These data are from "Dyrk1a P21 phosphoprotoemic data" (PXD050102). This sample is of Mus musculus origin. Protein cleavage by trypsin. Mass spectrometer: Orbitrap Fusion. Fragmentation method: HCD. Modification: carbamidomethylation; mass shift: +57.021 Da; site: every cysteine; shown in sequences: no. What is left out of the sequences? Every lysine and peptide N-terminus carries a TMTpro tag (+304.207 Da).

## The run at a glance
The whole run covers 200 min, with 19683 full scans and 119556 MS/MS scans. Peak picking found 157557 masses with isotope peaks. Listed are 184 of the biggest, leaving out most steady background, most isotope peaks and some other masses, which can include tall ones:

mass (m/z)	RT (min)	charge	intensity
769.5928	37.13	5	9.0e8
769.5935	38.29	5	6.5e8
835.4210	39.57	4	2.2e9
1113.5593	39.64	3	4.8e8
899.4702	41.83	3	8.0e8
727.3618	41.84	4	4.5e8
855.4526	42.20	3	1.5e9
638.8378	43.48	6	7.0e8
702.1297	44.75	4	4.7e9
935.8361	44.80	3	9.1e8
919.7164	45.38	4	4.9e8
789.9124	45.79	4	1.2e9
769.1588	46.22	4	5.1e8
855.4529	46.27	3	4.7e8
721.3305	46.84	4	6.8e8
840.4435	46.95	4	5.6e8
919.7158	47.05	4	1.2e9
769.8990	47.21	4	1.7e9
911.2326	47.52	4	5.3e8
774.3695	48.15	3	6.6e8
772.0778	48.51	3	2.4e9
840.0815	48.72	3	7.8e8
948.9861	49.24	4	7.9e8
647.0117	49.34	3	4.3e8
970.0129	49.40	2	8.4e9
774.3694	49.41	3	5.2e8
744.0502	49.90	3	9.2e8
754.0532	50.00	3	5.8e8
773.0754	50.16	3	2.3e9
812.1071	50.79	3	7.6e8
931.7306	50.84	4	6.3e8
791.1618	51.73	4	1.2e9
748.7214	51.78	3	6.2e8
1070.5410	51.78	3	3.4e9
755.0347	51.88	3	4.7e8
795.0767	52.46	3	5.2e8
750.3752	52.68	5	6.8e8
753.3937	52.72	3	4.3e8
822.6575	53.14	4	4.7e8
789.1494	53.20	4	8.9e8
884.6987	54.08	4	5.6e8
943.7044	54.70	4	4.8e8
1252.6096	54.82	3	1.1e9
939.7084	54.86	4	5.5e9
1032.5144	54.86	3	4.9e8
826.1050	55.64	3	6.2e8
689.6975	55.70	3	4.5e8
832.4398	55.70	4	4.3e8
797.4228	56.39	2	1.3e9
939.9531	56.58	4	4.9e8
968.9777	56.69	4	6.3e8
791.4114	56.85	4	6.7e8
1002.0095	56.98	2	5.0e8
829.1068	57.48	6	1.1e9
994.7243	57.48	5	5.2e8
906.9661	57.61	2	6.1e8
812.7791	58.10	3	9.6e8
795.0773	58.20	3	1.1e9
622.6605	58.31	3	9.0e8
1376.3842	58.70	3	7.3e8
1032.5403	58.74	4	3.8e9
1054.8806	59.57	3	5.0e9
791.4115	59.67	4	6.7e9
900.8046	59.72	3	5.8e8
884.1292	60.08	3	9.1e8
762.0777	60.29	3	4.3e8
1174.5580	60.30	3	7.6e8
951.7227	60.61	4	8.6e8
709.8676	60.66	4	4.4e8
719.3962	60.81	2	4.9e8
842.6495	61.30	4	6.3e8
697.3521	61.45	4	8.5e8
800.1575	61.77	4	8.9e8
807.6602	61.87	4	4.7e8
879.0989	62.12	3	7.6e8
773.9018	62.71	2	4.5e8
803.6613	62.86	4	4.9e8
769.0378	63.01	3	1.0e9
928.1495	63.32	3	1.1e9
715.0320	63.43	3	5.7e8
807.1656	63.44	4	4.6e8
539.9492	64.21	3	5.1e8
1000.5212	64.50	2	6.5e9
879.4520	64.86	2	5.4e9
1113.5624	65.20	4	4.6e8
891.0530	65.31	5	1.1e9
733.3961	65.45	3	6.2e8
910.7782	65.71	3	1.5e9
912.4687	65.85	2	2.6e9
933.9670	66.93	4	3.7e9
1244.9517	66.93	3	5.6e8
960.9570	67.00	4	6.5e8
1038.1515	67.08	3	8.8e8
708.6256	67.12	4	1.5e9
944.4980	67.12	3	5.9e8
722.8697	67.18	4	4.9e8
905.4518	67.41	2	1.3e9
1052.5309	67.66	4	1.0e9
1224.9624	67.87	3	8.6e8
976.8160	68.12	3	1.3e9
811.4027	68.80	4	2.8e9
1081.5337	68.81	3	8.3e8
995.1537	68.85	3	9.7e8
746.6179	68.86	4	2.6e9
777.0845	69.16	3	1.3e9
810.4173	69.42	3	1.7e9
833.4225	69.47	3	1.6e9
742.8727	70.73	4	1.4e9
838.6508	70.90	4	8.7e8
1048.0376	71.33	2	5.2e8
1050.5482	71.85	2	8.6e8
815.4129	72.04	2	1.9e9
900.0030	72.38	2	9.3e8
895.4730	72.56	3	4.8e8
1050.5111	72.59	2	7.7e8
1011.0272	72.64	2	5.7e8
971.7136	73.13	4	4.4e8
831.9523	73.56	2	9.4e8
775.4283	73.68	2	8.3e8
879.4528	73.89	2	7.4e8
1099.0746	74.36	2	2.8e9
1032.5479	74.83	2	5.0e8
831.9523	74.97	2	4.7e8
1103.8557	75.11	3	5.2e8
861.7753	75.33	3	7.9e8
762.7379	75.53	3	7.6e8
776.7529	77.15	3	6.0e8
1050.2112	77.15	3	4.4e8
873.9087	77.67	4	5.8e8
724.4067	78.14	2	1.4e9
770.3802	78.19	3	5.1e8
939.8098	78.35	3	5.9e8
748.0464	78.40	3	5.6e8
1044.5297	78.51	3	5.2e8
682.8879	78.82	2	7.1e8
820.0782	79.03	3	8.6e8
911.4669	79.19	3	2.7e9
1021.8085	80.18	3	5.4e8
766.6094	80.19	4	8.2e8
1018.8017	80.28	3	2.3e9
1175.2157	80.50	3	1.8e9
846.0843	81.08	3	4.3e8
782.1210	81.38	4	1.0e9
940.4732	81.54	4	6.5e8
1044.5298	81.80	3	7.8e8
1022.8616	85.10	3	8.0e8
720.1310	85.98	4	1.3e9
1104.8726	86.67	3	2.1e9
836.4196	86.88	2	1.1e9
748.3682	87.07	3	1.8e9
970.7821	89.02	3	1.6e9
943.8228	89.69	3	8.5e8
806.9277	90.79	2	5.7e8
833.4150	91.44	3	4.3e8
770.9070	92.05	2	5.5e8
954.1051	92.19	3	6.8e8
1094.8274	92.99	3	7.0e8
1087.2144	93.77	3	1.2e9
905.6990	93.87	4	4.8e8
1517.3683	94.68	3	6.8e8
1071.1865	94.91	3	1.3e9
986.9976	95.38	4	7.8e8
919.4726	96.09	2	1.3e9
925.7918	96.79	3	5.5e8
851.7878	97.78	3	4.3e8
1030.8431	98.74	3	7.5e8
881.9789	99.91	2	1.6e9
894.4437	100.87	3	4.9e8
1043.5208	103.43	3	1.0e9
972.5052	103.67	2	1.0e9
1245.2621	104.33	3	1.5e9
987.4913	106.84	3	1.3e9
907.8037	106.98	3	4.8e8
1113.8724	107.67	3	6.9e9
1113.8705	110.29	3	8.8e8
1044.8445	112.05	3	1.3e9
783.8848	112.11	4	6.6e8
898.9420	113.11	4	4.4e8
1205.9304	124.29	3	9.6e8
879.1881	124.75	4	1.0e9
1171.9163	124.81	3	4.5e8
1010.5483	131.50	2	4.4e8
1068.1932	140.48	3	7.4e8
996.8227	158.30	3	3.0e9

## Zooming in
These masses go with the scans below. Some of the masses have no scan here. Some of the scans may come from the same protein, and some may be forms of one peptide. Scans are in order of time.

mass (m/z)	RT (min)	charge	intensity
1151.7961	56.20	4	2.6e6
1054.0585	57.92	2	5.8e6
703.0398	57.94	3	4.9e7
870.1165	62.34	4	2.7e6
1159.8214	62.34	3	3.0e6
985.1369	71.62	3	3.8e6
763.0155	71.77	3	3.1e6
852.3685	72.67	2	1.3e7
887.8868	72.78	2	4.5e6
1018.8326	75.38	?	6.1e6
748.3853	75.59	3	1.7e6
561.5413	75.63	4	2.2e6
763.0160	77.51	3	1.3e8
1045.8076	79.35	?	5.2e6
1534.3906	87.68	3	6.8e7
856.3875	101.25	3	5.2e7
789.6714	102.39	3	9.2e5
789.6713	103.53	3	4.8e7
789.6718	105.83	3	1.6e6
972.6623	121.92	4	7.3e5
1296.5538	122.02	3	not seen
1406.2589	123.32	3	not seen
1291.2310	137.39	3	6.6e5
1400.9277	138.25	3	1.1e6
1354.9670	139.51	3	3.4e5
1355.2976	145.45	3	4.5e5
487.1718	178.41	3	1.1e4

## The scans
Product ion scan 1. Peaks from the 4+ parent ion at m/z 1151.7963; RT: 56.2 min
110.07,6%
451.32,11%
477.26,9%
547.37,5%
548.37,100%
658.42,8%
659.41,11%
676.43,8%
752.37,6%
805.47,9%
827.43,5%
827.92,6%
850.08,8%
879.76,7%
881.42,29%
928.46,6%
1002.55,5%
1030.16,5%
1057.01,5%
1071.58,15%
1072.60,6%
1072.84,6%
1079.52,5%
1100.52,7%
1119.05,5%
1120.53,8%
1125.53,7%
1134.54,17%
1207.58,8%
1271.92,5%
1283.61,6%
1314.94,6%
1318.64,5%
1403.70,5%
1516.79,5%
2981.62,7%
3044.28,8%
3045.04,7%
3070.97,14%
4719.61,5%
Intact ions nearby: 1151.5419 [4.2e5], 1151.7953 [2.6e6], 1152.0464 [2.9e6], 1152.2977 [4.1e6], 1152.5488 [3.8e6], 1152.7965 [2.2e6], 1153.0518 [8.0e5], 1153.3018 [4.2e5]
Proposed peptides:
1. GDTSSEPTAGPVLHSDTSSHPTVAYSSNQTTSS[Phospho]QEQPK, probability 0.50
2. GDTSSEPTAGPVLHSDTSSHPTVAYSSNQTTS[Phospho]SQEQPK, probability 0.10
3. GDTSSEPTAGPVLHSDTSSHPTVAYSS[Phospho]NQTTSSQEQPK, probability 0.05
4. GDTSSEPTAGPVLHSDTSSHPTVAYS[Phospho]SNQTTSSQEQPK, probability 0.05
The fragments leave the site open.
Source protein: Serine/threonine-protein kinase WNK3 (Wnk3, Q80XP9), if the peptide is right
Annotation (best match):
m/z 110.07: H immonium
m/z 451.32: y1
m/z 477.26: b2
m/z 548.37: y2
m/z 658.42: y3-18
m/z 659.41: y3-17
m/z 676.43: y3
m/z 752.37: b5
m/z 805.47: y4
m/z 827.43: b14(2+)
m/z 827.92: b14(2+) iso1
m/z 881.42: b6
m/z 928.46: b16(2+)
m/z 1002.55: y6-98
m/z 1057.01: b19-18(2+)
m/z 1079.52: b8
m/z 1100.52: y6
m/z 1120.53: y17(2+)
m/z 1125.53: b20-18(2+)
m/z 1134.54: b20(2+)
m/z 1207.58: b10
m/z 1318.64: b24(2+)
m/z 1403.70: b12
m/z 1516.79: b13

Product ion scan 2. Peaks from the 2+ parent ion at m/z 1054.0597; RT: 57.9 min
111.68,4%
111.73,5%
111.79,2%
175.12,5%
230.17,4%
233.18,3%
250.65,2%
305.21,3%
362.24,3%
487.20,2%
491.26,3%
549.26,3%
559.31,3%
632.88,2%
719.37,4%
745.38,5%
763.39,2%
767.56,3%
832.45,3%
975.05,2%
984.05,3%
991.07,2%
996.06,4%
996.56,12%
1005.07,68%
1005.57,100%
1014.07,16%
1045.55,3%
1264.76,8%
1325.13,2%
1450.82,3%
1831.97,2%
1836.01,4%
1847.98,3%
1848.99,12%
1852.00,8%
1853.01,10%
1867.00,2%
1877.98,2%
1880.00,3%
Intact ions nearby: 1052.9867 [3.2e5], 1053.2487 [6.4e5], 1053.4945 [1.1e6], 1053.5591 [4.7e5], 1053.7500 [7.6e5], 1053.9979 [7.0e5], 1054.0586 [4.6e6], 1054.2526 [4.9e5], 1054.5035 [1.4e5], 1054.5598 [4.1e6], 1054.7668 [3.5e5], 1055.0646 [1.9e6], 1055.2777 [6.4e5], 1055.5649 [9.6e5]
Proposed peptides:
1. GQS[Phospho]ADKLGLGTSER, probability 0.99
Source protein: Microtubule-associated serine/threonine-protein kinase 3 (Mast3, Q3U214)
Annotation:
m/z 175.12: y1
m/z 305.21: cleaved tag
m/z 362.24: b1
m/z 549.26: y5
m/z 559.31: b3-98
m/z 632.88: y9(2+)
m/z 719.37: y7
m/z 745.38: b5-98
m/z 832.45: y8
m/z 1005.07: parent-98(2+)
m/z 1005.57: parent-98(2+) iso1
m/z 1045.55: parent-17(2+)
m/z 1264.76: y9
m/z 1450.82: y11

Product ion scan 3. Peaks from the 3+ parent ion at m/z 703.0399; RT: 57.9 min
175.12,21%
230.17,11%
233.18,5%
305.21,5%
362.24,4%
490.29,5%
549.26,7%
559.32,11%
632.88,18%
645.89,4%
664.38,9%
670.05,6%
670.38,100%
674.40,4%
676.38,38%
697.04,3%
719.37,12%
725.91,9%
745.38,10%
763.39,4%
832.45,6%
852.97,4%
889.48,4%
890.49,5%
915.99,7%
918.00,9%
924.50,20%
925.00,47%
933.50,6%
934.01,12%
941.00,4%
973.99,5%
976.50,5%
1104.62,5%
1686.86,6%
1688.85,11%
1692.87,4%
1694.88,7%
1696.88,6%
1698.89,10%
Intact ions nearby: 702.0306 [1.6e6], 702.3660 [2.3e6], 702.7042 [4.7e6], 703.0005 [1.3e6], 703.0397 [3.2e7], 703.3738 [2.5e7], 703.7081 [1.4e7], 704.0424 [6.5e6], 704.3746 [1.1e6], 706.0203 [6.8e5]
Same neutral mass as scan 2, in a different charge state and at about the same time. The peaks in common include that scan's b1, y1, y5, y7, y8 and y9(2+).
Proposed peptides:
1. GQS[Phospho]ADKLGLGTSER, probability 0.99
Source protein: Microtubule-associated serine/threonine-protein kinase 3 (Mast3, Q3U214)
Annotation:
m/z 175.12: y1
m/z 305.21: cleaved tag
m/z 362.24: b1
m/z 490.29: b2
m/z 549.26: y5
m/z 559.32: b3-98
m/z 632.88: y9(2+)
m/z 645.89: b7-98(2+)
m/z 670.38: parent-98(3+)
m/z 674.40: b8-98(2+)
m/z 697.04: parent-18(3+)
m/z 719.37: y7
m/z 725.91: y11(2+)
m/z 745.38: b5-98
m/z 832.45: y8

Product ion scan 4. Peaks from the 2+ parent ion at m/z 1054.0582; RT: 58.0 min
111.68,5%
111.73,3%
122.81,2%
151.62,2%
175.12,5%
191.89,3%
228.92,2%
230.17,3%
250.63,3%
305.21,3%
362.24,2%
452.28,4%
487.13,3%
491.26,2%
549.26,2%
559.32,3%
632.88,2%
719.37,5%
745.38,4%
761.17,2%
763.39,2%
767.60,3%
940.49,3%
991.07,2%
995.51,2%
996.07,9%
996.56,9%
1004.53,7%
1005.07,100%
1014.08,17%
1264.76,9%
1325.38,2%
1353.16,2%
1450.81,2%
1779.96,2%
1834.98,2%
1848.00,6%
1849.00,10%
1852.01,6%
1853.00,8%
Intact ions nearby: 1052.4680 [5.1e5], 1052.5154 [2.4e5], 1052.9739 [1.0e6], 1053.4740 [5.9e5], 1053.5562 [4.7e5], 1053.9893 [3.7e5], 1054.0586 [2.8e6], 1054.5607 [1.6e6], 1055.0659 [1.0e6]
The same precursor as scan 2 and at about the same time. Shared peaks include scan 2's b1, y1, y5, y7, y9, y9(2+) and y11.
Proposed peptides:
1. GQS[Phospho]ADKLGLGTSER, probability 0.90
Source protein: Microtubule-associated serine/threonine-protein kinase 3 (Mast3, Q3U214)
Annotation:
m/z 175.12: y1
m/z 305.21: cleaved tag
m/z 362.24: b1
m/z 549.26: y5
m/z 559.32: b3-98
m/z 632.88: y9(2+)
m/z 719.37: y7
m/z 745.38: b5-98
m/z 1005.07: parent-98(2+)
m/z 1264.76: y9
m/z 1450.81: y11

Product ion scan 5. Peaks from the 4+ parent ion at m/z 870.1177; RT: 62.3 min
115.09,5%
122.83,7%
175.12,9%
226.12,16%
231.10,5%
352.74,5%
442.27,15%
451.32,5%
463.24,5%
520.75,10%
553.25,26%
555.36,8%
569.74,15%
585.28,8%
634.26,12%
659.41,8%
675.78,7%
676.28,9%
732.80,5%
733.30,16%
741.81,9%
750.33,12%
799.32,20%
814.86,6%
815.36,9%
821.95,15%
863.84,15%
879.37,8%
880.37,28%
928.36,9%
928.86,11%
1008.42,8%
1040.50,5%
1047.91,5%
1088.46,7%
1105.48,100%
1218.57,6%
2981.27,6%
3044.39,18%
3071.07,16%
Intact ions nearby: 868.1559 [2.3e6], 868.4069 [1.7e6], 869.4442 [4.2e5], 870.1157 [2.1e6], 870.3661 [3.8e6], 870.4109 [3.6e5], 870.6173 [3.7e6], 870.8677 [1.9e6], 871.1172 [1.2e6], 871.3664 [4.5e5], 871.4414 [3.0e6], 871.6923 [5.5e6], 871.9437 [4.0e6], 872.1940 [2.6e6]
Proposed peptides:
1. HLGS[Phospho]EDDETNDEESSTEIPQFSSCSHR, probability 0.99
Source protein: Microtubule-associated serine/threonine-protein kinase 3 (Mast3, Q3U214)
Annotation:
m/z 175.12: y1
m/z 226.12: PQ internal
m/z 231.10: ET internal
m/z 442.27: b1
m/z 463.24: b6-98(2+)
m/z 520.75: b7-98(2+)
m/z 553.25: y9(2+)
m/z 555.36: b2
m/z 569.74: b7(2+)
m/z 585.28: b8-98(2+)
m/z 634.26: b8(2+)
m/z 675.78: b9-18(2+)
m/z 676.28: b9-18(2+) iso1
m/z 732.80: b10-18(2+)
m/z 733.30: y6
m/z 741.81: b10(2+)
m/z 750.33: b11-98(2+)
m/z 799.32: b11(2+)
m/z 814.86: b12-98(2+)
m/z 815.36: b12-98(2+) iso1
m/z 863.84: b12(2+)
m/z 879.37: b13-98(2+)
m/z 880.37: y7
m/z 928.36: b13(2+)
m/z 928.86: b13(2+) iso1
m/z 1040.50: b7-98
m/z 1088.46: y9-17
m/z 1105.48: y9
m/z 1218.57: y10
m/z 2981.27: b24-98

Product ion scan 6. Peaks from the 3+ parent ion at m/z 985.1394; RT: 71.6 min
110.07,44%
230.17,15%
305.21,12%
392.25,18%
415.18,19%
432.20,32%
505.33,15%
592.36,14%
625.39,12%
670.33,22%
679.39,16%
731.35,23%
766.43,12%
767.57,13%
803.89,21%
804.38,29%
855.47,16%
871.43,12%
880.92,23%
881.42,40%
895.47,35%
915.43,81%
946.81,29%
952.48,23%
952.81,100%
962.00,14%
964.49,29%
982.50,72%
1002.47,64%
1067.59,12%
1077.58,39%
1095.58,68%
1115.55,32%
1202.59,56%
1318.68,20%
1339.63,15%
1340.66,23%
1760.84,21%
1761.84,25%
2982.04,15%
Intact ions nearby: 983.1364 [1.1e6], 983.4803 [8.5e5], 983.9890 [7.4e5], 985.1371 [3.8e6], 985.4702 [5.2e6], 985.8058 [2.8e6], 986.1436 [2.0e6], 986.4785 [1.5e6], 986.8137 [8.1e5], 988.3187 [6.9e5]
Proposed peptides:
1. SLSSSESLPGS[Phospho]PTHSLSPSPTTPCR, probability 0.95
Source protein: Microtubule-associated serine/threonine-protein kinase 3 (Mast3, Q3U214)
Annotation:
m/z 110.07: H immonium
m/z 305.21: cleaved tag
m/z 392.25: b1
m/z 415.18: y3-17
m/z 432.20: y3
m/z 505.33: b2
m/z 592.36: b3
m/z 670.33: y12(2+)
m/z 679.39: b4
m/z 731.35: y6
m/z 766.43: b5
m/z 803.89: y15-98(2+)
m/z 804.38: y15-98(2+) iso1
m/z 880.92: y17-98(2+)
m/z 881.42: y17-98(2+) iso1
m/z 895.47: b6
m/z 915.43: y8
m/z 952.48: parent-98(3+)
m/z 964.49: b7-18
m/z 982.50: b7
m/z 1002.47: y9
m/z 1067.59: a8
m/z 1077.58: b8-18
m/z 1095.58: b8
m/z 1115.55: y10
m/z 1202.59: y11
m/z 1318.68: b11-98
m/z 1339.63: y12
m/z 1760.84: y17-98
m/z 1761.84: y17-98 iso1

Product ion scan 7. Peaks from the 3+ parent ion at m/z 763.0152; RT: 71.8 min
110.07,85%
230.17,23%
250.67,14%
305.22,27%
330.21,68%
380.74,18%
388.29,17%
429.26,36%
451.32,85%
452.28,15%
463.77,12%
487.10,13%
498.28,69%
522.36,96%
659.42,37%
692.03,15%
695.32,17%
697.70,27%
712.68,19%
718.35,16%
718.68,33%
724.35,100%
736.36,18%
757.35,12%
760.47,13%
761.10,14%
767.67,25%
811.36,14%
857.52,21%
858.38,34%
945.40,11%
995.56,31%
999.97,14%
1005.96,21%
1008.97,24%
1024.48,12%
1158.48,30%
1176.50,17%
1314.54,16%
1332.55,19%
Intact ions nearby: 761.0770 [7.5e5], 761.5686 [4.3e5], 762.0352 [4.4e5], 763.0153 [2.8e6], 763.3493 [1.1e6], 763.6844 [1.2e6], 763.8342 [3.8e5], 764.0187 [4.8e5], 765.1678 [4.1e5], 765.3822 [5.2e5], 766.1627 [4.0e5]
Proposed peptides:
1. FY[Phospho]YSSGSSS[Phospho]PTHAK, probability 0.90
Source protein: Claudin-11 (Cldn11, Q60771)
Annotation:
m/z 110.07: H immonium
m/z 305.22: cleaved tag
m/z 330.21: y3(2+)
m/z 380.74: y4(2+)
m/z 429.26: y5(2+)
m/z 451.32: y1
m/z 452.28: b1
m/z 463.77: y6-98(2+)
m/z 522.36: y2
m/z 659.42: y3
m/z 695.32: b2
m/z 757.35: parent-17(3+)
m/z 760.47: y4
m/z 857.52: y5
m/z 858.38: b3
m/z 945.40: b4
m/z 1158.48: b7-18
m/z 1176.50: b7
m/z 1332.55: b9-98

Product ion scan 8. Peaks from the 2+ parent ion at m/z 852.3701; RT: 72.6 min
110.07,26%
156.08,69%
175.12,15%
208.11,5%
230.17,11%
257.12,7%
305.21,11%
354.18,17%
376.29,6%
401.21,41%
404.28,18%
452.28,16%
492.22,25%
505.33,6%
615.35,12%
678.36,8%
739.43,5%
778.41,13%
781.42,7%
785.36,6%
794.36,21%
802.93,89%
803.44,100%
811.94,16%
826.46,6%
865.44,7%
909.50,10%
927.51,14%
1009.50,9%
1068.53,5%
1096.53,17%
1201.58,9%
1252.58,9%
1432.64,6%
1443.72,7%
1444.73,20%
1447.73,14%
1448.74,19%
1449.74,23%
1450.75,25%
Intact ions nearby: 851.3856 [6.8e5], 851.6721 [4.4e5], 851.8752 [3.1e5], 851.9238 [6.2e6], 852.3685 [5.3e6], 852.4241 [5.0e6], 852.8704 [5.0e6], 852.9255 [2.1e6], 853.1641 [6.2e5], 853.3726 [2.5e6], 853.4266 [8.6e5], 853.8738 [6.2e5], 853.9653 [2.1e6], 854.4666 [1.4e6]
Proposed peptides:
1. FYYSSGSSS[Phospho]PTH, probability 0.85
2. FYYSSGSS[Phospho]SPTH, probability 0.10
The fragments leave the site open.
Source protein: Claudin-11 (Cldn11, Q60771)
Annotation (best match):
m/z 110.07: H immonium
m/z 156.08: y1
m/z 257.12: y2
m/z 305.21: cleaved tag
m/z 354.18: y3
m/z 452.28: b1
m/z 615.35: b2
m/z 778.41: b3
m/z 865.44: b4
m/z 1009.50: b6
m/z 1068.53: a7
m/z 1096.53: b7
m/z 1252.58: b9-98

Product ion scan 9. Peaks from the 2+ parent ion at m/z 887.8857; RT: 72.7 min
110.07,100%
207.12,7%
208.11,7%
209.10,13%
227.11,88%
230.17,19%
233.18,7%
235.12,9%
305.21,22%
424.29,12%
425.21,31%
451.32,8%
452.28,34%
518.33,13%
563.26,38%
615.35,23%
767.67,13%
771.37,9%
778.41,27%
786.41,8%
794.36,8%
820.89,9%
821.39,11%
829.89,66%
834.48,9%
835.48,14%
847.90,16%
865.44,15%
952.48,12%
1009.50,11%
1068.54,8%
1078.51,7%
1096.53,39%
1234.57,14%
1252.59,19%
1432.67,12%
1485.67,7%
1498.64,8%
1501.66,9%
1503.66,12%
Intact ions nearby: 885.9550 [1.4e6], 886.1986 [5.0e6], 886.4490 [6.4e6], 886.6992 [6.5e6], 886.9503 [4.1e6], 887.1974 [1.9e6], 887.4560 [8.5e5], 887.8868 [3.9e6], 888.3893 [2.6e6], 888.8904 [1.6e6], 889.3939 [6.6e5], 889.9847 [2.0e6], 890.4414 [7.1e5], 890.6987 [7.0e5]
Against scan 8, this peptide measures about 71.03 Da heavier. Recurring here: that scan's b1, b2, b3, b4, b6 and b7. Moved by the same mass: that scan's y1 to 227.11 (y2 here), y3 to 425.21 (y4 here).
Proposed peptides:
1. FYYSSGSSS[Phospho]PTHA, probability 0.90
2. FYYSSGSS[Phospho]SPTHA, probability 0.05
The fragments leave the site open.
Source protein: Claudin-11 (Cldn11, Q60771)
Annotation (best match):
m/z 110.07: H immonium
m/z 209.10: y2-18
m/z 227.11: y2
m/z 305.21: cleaved tag
m/z 424.29: a1
m/z 425.21: y4
m/z 452.28: b1
m/z 615.35: b2
m/z 778.41: b3
m/z 865.44: b4
m/z 952.48: b5
m/z 1009.50: b6
m/z 1068.54: a7
m/z 1078.51: b7-18
m/z 1096.53: b7
m/z 1252.59: b9-98

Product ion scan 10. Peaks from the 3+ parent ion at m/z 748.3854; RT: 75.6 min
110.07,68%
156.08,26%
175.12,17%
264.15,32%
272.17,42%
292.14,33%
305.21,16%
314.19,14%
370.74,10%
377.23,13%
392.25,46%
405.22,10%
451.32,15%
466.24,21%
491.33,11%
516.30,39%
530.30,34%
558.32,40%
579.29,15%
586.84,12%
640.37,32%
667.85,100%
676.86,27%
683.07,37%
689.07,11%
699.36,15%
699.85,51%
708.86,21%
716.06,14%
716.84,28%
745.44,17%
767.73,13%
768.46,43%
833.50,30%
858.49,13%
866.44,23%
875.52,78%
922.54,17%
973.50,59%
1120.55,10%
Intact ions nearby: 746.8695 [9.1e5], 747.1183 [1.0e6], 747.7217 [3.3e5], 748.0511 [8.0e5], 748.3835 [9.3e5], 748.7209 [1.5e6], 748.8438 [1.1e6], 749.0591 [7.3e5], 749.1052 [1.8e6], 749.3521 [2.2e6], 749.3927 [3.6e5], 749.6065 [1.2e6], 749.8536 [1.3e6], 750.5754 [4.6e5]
Proposed peptides:
1. SPS[Phospho]PLPGHIPIPARS[Phospho]PR, probability 0.98
Source protein: Microtubule-associated serine/threonine-protein kinase 3 (Mast3, Q3U214)
Annotation:
m/z 110.07: H immonium
m/z 175.12: y1
m/z 272.17: y2
m/z 292.14: PGH internal
m/z 305.21: cleaved tag
m/z 392.25: b1
m/z 405.22: LPGH internal
m/z 530.30: b8-98(2+)
m/z 558.32: b3-98
m/z 579.29: b8(2+)
m/z 586.84: b9-98(2+)
m/z 640.37: y12-98(2+)
m/z 745.44: y14-98(2+)
m/z 768.46: b5-98
m/z 866.44: b5
m/z 875.52: y8-98
m/z 922.54: b7-98
m/z 973.50: y8

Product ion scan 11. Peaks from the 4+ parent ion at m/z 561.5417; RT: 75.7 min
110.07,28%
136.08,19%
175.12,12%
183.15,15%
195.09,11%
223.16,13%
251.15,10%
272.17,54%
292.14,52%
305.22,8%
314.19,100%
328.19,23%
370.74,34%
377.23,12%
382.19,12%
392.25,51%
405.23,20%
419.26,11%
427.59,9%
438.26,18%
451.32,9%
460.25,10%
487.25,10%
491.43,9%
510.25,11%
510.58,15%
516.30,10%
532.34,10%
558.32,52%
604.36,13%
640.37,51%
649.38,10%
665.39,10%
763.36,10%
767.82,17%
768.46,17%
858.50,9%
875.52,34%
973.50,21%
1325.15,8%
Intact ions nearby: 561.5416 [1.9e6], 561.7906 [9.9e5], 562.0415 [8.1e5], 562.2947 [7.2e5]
The same neutral mass as scan 10, in a different charge state and at about the same time. Shared peaks include that scan's b1, y1, y2 and y8.
Proposed peptides:
1. SPS[Phospho]PLPGHIPIPARS[Phospho]PR, probability 0.90
Source protein: Microtubule-associated serine/threonine-protein kinase 3 (Mast3, Q3U214)
Annotation:
m/z 110.07: H immonium
m/z 175.12: y1
m/z 195.09: GH internal
m/z 223.16: HI-28 internal
m/z 251.15: HI internal
m/z 272.17: y2
m/z 292.14: PGH internal
m/z 305.22: cleaved tag
m/z 382.19: y6(2+)
m/z 392.25: b1
m/z 405.23: LPGH internal
m/z 438.26: y8-98(2+)
m/z 487.25: y8(2+)
m/z 558.32: b3-98
m/z 640.37: y12-98(2+)
m/z 665.39: y6-98
m/z 763.36: y6
m/z 768.46: b5-98
m/z 875.52: y8-98
m/z 973.50: y8

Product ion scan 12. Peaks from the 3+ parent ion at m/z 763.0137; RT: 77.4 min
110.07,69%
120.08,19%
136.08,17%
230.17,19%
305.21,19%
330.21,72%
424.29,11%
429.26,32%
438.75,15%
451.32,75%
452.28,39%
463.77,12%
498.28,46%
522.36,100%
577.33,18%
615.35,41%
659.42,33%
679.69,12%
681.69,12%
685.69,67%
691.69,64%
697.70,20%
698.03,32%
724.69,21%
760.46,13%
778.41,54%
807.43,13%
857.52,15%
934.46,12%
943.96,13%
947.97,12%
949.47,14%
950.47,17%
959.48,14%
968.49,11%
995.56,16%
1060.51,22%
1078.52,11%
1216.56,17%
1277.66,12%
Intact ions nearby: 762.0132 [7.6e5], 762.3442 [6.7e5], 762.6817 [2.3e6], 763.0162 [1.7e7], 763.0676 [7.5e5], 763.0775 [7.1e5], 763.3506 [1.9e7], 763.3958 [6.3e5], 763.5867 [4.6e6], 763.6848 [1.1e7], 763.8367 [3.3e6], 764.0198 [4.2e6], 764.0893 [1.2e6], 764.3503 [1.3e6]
Proposed peptides:
1. FYYSS[Phospho]GSSS[Phospho]PTHAK, probability 0.30
2. FYYSSGS[Phospho]SS[Phospho]PTHAK, probability 0.25
3. FYYSSGSS[Phospho]S[Phospho]PTHAK, probability 0.20
4. FYYS[Phospho]SGSSS[Phospho]PTHAK, probability 0.15
The fragments leave the site open.
Source protein: Claudin-11 (Cldn11, Q60771)
Annotation (best match):
m/z 110.07: H immonium
m/z 120.08: F immonium
m/z 136.08: Y immonium
m/z 305.21: cleaved tag
m/z 330.21: y3(2+)
m/z 424.29: a1
m/z 429.26: y5(2+)
m/z 451.32: y1
m/z 452.28: b1
m/z 463.77: y6-98(2+)
m/z 522.36: y2
m/z 615.35: b2
m/z 659.42: y3
m/z 760.46: y4
m/z 778.41: b3
m/z 857.52: y5
m/z 934.46: b5-98
m/z 1078.52: b7-98

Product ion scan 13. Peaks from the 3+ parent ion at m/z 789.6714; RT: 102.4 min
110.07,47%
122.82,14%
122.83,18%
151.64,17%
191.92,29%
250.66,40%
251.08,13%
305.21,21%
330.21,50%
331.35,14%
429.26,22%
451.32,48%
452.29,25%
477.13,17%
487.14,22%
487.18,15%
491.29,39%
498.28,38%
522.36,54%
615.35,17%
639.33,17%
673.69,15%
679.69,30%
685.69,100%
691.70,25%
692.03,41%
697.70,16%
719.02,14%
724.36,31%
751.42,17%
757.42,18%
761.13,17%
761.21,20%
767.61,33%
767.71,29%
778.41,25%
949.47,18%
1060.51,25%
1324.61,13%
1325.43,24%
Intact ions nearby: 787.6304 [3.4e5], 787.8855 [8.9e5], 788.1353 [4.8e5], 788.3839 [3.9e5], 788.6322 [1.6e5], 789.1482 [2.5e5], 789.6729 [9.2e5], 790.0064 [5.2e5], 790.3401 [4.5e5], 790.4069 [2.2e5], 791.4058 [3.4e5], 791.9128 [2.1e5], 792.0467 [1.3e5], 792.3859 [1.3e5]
Proposed peptides:
1. FYYS[Phospho]S[Phospho]GSSS[Phospho]PTHAK, probability 0.15
2. FYYS[Phospho]SGS[Phospho]SS[Phospho]PTHAK, probability 0.15
3. FYYS[Phospho]SGSS[Phospho]S[Phospho]PTHAK, probability 0.15
4. FYYSS[Phospho]GSS[Phospho]S[Phospho]PTHAK, probability 0.10
The fragments leave the site open.
Source protein: Claudin-11 (Cldn11, Q60771), if the peptide is right
Annotation (best match):
m/z 110.07: H immonium
m/z 305.21: cleaved tag
m/z 330.21: y3(2+)
m/z 429.26: y5(2+)
m/z 451.32: y1
m/z 452.29: b1
m/z 522.36: y2
m/z 615.35: b2
m/z 778.41: b3
m/z 1324.61: y10-98

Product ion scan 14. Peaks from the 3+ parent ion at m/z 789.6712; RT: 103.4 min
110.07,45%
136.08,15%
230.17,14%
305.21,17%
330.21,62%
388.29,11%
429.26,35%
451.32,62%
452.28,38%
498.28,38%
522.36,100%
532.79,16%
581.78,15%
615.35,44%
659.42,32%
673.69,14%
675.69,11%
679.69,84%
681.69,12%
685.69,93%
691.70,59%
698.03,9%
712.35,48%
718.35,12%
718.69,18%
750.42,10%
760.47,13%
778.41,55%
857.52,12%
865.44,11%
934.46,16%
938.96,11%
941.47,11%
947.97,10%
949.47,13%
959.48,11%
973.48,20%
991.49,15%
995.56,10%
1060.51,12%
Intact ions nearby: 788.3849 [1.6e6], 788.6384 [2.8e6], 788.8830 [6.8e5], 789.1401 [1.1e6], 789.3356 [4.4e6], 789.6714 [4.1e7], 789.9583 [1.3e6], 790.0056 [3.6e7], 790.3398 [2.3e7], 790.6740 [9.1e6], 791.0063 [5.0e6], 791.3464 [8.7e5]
Proposed peptides:
1. FYYSS[Phospho]GSS[Phospho]S[Phospho]PTHAK, probability 0.40
2. FYYSSGS[Phospho]S[Phospho]S[Phospho]PTHAK, probability 0.25
3. FYYSS[Phospho]GS[Phospho]SS[Phospho]PTHAK, probability 0.20
4. FYYSS[Phospho]GS[Phospho]S[Phospho]SPTHAK, probability 0.10
The fragments leave the site open.
Source protein: Claudin-11 (Cldn11, Q60771)
Annotation (best match):
m/z 110.07: H immonium
m/z 136.08: Y immonium
m/z 305.21: cleaved tag
m/z 330.21: y3(2+)
m/z 429.26: y5(2+)
m/z 451.32: y1
m/z 452.28: b1
m/z 522.36: y2
m/z 615.35: b2
m/z 659.42: y3
m/z 750.42: a3
m/z 760.47: y4
m/z 778.41: b3
m/z 857.52: y5
m/z 865.44: b4
m/z 934.46: b5-98
m/z 991.49: b6-98

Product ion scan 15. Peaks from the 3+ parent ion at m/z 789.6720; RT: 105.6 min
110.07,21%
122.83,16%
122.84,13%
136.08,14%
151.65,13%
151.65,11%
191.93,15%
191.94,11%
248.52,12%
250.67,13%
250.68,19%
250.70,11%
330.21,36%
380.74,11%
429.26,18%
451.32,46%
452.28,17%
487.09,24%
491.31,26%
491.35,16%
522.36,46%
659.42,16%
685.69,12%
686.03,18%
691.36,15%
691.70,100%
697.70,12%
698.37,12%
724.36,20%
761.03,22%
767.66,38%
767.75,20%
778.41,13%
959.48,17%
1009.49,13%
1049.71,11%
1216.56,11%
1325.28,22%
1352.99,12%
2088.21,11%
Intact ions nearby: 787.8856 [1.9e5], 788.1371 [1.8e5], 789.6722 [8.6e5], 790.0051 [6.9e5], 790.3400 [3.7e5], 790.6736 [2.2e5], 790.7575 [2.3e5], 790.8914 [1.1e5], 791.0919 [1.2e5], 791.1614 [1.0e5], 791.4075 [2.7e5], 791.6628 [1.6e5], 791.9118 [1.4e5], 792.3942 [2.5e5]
Proposed peptides:
1. FYYSSGS[Phospho]S[Phospho]S[Phospho]PTHAK, probability 0.35
2. FYYS[Phospho]S[Phospho]GSSS[Phospho]PTHAK, probability 0.10
3. FYYS[Phospho]SGS[Phospho]SS[Phospho]PTHAK, probability 0.10
4. FYYSS[Phospho]GS[Phospho]SS[Phospho]PTHAK, probability 0.10
The fragments leave the site open.
Source protein: Claudin-11 (Cldn11, Q60771), if the peptide is right
Annotation (best match):
m/z 110.07: H immonium
m/z 136.08: Y immonium
m/z 330.21: y3(2+)
m/z 380.74: y4(2+)
m/z 429.26: y5(2+)
m/z 451.32: y1
m/z 452.28: b1
m/z 522.36: y2
m/z 659.42: y3
m/z 778.41: b3
m/z 1009.49: b6

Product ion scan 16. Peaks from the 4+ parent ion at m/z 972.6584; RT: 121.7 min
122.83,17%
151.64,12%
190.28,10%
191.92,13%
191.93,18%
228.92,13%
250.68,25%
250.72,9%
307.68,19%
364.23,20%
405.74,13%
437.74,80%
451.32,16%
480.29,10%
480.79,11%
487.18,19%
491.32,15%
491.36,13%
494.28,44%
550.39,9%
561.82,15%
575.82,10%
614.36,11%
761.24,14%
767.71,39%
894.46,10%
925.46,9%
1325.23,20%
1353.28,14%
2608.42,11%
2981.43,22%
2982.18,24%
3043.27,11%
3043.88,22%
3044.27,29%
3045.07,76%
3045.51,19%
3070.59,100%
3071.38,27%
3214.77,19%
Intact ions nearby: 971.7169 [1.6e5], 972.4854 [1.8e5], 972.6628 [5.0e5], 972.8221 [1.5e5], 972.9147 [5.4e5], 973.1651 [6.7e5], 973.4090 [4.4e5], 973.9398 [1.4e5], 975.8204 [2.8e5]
Proposed peptides:
1. THALM[Oxidation]LYFS[Phospho]GEQSDDDIS[Phospho]S[Phospho]PSDHEDVK, probability 0.15
2. THALM[Oxidation]LYFS[Phospho]GEQS[Phospho]DDDISS[Phospho]PSDHEDVK, probability 0.10
3. THALM[Oxidation]LYFS[Phospho]GEQSDDDISS[Phospho]PS[Phospho]DHEDVK, probability 0.10
4. THALM[Oxidation]LYFSGEQS[Phospho]DDDIS[Phospho]S[Phospho]PSDHEDVK, probability 0.10
The fragments leave the site open.
Source protein: Diacylglycerol kinase epsilon (Dgke, Q9R1C6), if the peptide is right
Annotation (best match):
m/z 307.68: b3(2+)
m/z 364.23: b4(2+)
m/z 437.74: b5(2+)
m/z 451.32: y1
m/z 494.28: b6(2+)
m/z 550.39: y2
m/z 575.82: b7(2+)
m/z 614.36: b3

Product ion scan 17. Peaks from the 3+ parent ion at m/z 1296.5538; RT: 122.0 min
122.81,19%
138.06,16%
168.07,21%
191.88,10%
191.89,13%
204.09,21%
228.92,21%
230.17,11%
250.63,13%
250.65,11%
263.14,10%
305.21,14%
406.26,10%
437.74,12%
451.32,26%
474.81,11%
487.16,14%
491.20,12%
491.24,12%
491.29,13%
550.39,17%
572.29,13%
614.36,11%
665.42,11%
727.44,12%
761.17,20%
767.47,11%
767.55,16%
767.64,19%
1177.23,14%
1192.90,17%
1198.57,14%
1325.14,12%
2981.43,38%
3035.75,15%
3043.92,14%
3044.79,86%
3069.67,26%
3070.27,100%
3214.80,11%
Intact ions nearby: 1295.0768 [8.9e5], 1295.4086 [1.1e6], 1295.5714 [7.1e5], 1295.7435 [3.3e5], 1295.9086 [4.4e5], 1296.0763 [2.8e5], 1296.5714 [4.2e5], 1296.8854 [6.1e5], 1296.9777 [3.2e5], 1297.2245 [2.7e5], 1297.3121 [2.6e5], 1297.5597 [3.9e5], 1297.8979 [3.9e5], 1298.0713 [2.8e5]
Proposed peptides:
1. THALM[Oxidation]LYFS[Phospho]GEQSDDDISS[Phospho]PS[Phospho]DHEDVK, probability 0.15
2. THALM[Oxidation]LYFS[Phospho]GEQS[Phospho]DDDISS[Phospho]PSDHEDVK, probability 0.10
3. THALM[Oxidation]LYFS[Phospho]GEQSDDDIS[Phospho]S[Phospho]PSDHEDVK, probability 0.05
4. THALM[Oxidation]LYFS[Phospho]GEQS[Phospho]DDDISSPS[Phospho]DHEDVK, probability 0.05
The fragments leave the site open.
Source protein: Diacylglycerol kinase epsilon (Dgke, Q9R1C6), if the peptide is right
Annotation (best match):
m/z 305.21: cleaved tag
m/z 406.26: b1
m/z 437.74: b5(2+)
m/z 451.32: y1
m/z 550.39: y2
m/z 614.36: b3
m/z 665.42: y3
m/z 727.44: b4

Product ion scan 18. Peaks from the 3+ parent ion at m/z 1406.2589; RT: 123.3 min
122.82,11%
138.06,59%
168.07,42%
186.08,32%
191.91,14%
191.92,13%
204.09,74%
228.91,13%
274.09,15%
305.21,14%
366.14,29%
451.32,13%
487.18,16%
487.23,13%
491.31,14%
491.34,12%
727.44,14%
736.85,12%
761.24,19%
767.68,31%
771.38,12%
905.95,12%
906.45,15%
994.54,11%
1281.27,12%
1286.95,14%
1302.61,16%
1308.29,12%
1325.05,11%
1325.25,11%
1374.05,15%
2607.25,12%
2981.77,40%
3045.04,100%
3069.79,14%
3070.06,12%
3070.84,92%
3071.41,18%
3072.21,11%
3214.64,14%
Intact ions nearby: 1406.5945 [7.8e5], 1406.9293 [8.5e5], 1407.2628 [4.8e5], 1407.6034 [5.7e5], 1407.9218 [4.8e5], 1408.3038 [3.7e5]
Proposed peptides: no confident match

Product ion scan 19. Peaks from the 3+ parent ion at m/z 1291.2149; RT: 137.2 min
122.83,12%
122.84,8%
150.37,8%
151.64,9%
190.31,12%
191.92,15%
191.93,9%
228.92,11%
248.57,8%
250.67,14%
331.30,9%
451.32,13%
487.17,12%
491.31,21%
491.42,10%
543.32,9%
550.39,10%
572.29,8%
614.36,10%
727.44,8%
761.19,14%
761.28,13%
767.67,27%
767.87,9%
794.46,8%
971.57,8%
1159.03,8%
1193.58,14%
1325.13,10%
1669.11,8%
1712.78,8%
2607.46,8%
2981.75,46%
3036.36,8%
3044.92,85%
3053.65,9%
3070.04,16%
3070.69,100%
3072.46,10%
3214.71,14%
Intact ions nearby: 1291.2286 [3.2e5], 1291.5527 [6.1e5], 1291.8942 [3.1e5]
Proposed peptides:
1. THALMLY[Phospho]FS[Phospho]GEQSDDDISS[Phospho]PSDHEDVK, probability 0.10
2. THALMLYFS[Phospho]GEQS[Phospho]DDDISS[Phospho]PSDHEDVK, probability 0.10
3. THALMLY[Phospho]FS[Phospho]GEQSDDDISSPS[Phospho]DHEDVK, probability 0.10
4. THALMLYFS[Phospho]GEQS[Phospho]DDDISSPS[Phospho]DHEDVK, probability 0.10
The fragments leave the site open.
Source protein: Diacylglycerol kinase epsilon (Dgke, Q9R1C6), if the peptide is right
Annotation (best match):
m/z 451.32: y1
m/z 543.32: b2
m/z 550.39: y2
m/z 614.36: b3
m/z 727.44: b4
m/z 794.46: y4
m/z 971.57: b6
m/z 1712.78: y12

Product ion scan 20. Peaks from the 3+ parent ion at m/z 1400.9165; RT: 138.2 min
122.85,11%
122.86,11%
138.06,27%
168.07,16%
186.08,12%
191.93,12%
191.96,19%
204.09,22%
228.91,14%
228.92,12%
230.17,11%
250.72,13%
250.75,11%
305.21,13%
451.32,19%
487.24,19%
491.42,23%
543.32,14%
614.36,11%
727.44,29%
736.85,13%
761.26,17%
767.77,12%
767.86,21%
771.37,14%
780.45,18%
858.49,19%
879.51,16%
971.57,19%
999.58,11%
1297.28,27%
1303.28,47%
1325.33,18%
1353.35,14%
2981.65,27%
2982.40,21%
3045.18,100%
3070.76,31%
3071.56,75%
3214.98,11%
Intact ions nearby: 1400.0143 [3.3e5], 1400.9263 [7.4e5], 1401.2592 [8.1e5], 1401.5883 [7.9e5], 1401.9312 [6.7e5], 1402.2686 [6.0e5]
Proposed peptides:
1. THALMLYFS[Phospho]GEQSDDDISS[Phospho]PS[Phospho]DHEDVKEAE, probability 0.25
2. THALMLYFSGEQS[Phospho]DDDISS[Phospho]PS[Phospho]DHEDVKEAE, probability 0.15
3. THALMLYFSGEQSDDDIS[Phospho]S[Phospho]PS[Phospho]DHEDVKEAE, probability 0.10
4. THALMLY[Phospho]FSGEQSDDDISS[Phospho]PS[Phospho]DHEDVKEAE, probability 0.10
The fragments leave the site open.
Source protein: Diacylglycerol kinase epsilon (Dgke, Q9R1C6), if the peptide is right
Annotation (best match):
m/z 305.21: cleaved tag
m/z 543.32: b2
m/z 614.36: b3
m/z 727.44: b4
m/z 771.37: y11-98(2+)
m/z 780.45: y4
m/z 858.49: b5
m/z 879.51: y5
m/z 971.57: b6

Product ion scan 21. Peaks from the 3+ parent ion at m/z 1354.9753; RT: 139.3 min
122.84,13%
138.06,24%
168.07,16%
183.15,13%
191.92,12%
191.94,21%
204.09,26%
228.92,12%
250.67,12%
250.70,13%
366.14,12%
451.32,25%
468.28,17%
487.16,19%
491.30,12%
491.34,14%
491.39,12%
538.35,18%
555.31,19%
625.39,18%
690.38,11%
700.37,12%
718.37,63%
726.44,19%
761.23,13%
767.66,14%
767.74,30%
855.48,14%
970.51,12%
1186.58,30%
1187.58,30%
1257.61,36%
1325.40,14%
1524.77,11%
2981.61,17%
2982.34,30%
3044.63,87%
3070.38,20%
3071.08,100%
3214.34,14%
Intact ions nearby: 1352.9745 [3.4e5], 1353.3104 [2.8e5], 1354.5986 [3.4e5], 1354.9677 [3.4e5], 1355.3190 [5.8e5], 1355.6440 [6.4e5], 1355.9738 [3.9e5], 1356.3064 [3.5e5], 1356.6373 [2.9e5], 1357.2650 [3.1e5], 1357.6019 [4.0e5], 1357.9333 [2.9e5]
Proposed peptides:
1. YSYPPLVDDDFQT[Phospho]PLCENGPIASEDETSSK, probability 0.90
Source protein: Motile sperm domain-containing protein 2 (Mospd2, Q9CWP6)
Annotation:
m/z 451.32: y1
m/z 468.28: b1
m/z 538.35: y2
m/z 555.31: b2
m/z 625.39: y3
m/z 690.38: a3
m/z 700.37: b3-18
m/z 718.37: b3
m/z 726.44: y4
m/z 855.48: y5
m/z 970.51: y6
m/z 1186.58: y8
m/z 1187.58: y8 iso1
m/z 1257.61: y9
m/z 1524.77: y12

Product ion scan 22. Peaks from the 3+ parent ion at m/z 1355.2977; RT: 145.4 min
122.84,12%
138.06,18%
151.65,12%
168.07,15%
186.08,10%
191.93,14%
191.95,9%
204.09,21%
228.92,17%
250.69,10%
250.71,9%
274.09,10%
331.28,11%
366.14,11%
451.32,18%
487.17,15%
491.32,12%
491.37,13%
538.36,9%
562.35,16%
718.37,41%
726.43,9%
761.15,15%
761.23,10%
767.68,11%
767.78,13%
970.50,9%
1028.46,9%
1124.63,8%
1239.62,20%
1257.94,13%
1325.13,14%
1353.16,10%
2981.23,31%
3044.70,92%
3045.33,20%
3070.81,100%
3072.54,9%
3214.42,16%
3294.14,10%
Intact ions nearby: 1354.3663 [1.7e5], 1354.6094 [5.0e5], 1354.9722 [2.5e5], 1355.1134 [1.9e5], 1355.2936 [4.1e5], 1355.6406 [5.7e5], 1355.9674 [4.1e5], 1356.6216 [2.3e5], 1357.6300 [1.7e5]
Proposed peptides:
1. YSYPPLVDDDFQTPLCENGPIAS[Phospho]EDETSSK isolated at M+1, probability 0.30
2. YSYPPLVDDDFQTPLCEN[Deamidated]GPIAS[Phospho]EDETSSK, probability 0.25
The extra dalton could be deamidation or an isotope peak.
Source protein: Motile sperm domain-containing protein 2 (Mospd2, Q9CWP6), if the peptide is right
Annotation (best match):
m/z 451.32: y1
m/z 538.36: y2
m/z 718.37: b3
m/z 726.43: y4
m/z 970.50: y6
m/z 1124.63: b7
m/z 1239.62: y9-98

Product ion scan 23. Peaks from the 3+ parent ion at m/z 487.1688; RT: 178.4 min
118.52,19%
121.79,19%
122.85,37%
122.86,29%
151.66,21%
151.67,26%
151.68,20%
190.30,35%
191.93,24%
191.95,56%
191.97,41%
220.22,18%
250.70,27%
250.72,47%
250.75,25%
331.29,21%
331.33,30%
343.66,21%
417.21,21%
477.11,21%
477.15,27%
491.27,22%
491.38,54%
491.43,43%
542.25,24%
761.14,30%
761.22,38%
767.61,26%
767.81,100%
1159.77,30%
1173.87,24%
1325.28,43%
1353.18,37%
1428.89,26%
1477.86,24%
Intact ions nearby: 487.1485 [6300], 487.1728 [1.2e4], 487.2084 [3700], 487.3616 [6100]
Proposed peptides: unidentified

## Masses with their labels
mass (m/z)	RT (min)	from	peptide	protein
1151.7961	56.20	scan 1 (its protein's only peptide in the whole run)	GDTSSEPTAGPVLHSDTSSHPTVAYSSNQTTSS[Phospho]QEQPK (uncertain)	Wnk3, if the peptide is right (rests on one peptide)
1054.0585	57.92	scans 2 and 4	GQS[Phospho]ADKLGLGTSER	Mast3
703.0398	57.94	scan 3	GQS[Phospho]ADKLGLGTSER	Mast3
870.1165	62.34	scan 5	HLGS[Phospho]EDDETNDEESSTEIPQFSSCSHR	Mast3
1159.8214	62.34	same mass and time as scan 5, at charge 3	HLGS[Phospho]EDDETNDEESSTEIPQFSSCSHR	Mast3
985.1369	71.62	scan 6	SLSSSESLPGS[Phospho]PTHSLSPSPTTPCR	Mast3
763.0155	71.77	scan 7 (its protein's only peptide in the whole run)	FY[Phospho]YSSGSSS[Phospho]PTHAK	Cldn11 (rests on one peptide)
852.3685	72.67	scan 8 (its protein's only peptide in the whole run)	FYYSSGSSS[Phospho]PTH (site uncertain)	Cldn11 (rests on one peptide)
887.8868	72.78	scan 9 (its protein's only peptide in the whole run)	FYYSSGSSS[Phospho]PTHA (site uncertain)	Cldn11 (rests on one peptide)
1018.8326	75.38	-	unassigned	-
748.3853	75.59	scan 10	SPS[Phospho]PLPGHIPIPARS[Phospho]PR	Mast3
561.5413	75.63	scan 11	SPS[Phospho]PLPGHIPIPARS[Phospho]PR	Mast3
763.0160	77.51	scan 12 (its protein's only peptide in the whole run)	FYYSS[Phospho]GSSS[Phospho]PTHAK (site uncertain)	Cldn11 (rests on one peptide)
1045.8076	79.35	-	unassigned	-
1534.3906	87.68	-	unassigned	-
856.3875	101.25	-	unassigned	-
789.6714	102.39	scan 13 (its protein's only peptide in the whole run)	FYYS[Phospho]S[Phospho]GSSS[Phospho]PTHAK (only a guess)	Cldn11, if the peptide is right (rests on one peptide)
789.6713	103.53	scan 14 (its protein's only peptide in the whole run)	FYYSS[Phospho]GSS[Phospho]S[Phospho]PTHAK (site uncertain)	Cldn11 (rests on one peptide)
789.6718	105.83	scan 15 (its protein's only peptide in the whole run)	FYYSSGS[Phospho]S[Phospho]S[Phospho]PTHAK (only a guess)	Cldn11, if the peptide is right (rests on one peptide)
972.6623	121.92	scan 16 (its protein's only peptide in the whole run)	THALM[Oxidation]LYFS[Phospho]GEQSDDDIS[Phospho]S[Phospho]PSDHEDVK (only a guess)	Dgke, if the peptide is right (rests on one peptide)
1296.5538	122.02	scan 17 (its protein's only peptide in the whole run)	THALM[Oxidation]LYFS[Phospho]GEQSDDDISS[Phospho]PS[Phospho]DHEDVK (only a guess)	Dgke, if the peptide is right (rests on one peptide)
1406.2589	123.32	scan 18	unassigned	-
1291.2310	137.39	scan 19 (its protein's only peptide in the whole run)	THALMLY[Phospho]FS[Phospho]GEQSDDDISS[Phospho]PSDHEDVK (only a guess)	Dgke, if the peptide is right (rests on one peptide)
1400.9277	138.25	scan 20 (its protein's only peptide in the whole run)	THALMLYFS[Phospho]GEQSDDDISS[Phospho]PS[Phospho]DHEDVKEAE (only a guess)	Dgke, if the peptide is right (rests on one peptide)
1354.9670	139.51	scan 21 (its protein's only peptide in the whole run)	YSYPPLVDDDFQT[Phospho]PLCENGPIASEDETSSK	Mospd2 (rests on one peptide)
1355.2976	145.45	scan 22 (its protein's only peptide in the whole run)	YSYPPLVDDDFQTPLCENGPIAS[Phospho]EDETSSK isolated at M+1 (only a guess)	Mospd2, if the peptide is right (rests on one peptide)
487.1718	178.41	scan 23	unassigned	-

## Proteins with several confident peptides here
- Scans 2, 3, 4, 5, 6, 10 and 11: 4 peptides of Microtubule-associated serine/threonine-protein kinase 3 (Mast3, Q3U214). These scans cover residues 699-725, 1115-1139, 1215-1231 and 1235-1248 of its 1321 residues.
- Scans 7, 8, 9, 12 and 14: 3 peptides of Claudin-11 (Cldn11, Q60771). These scans cover residues 190-203 of its 207 residues. Scans 13 and 15 may belong here too.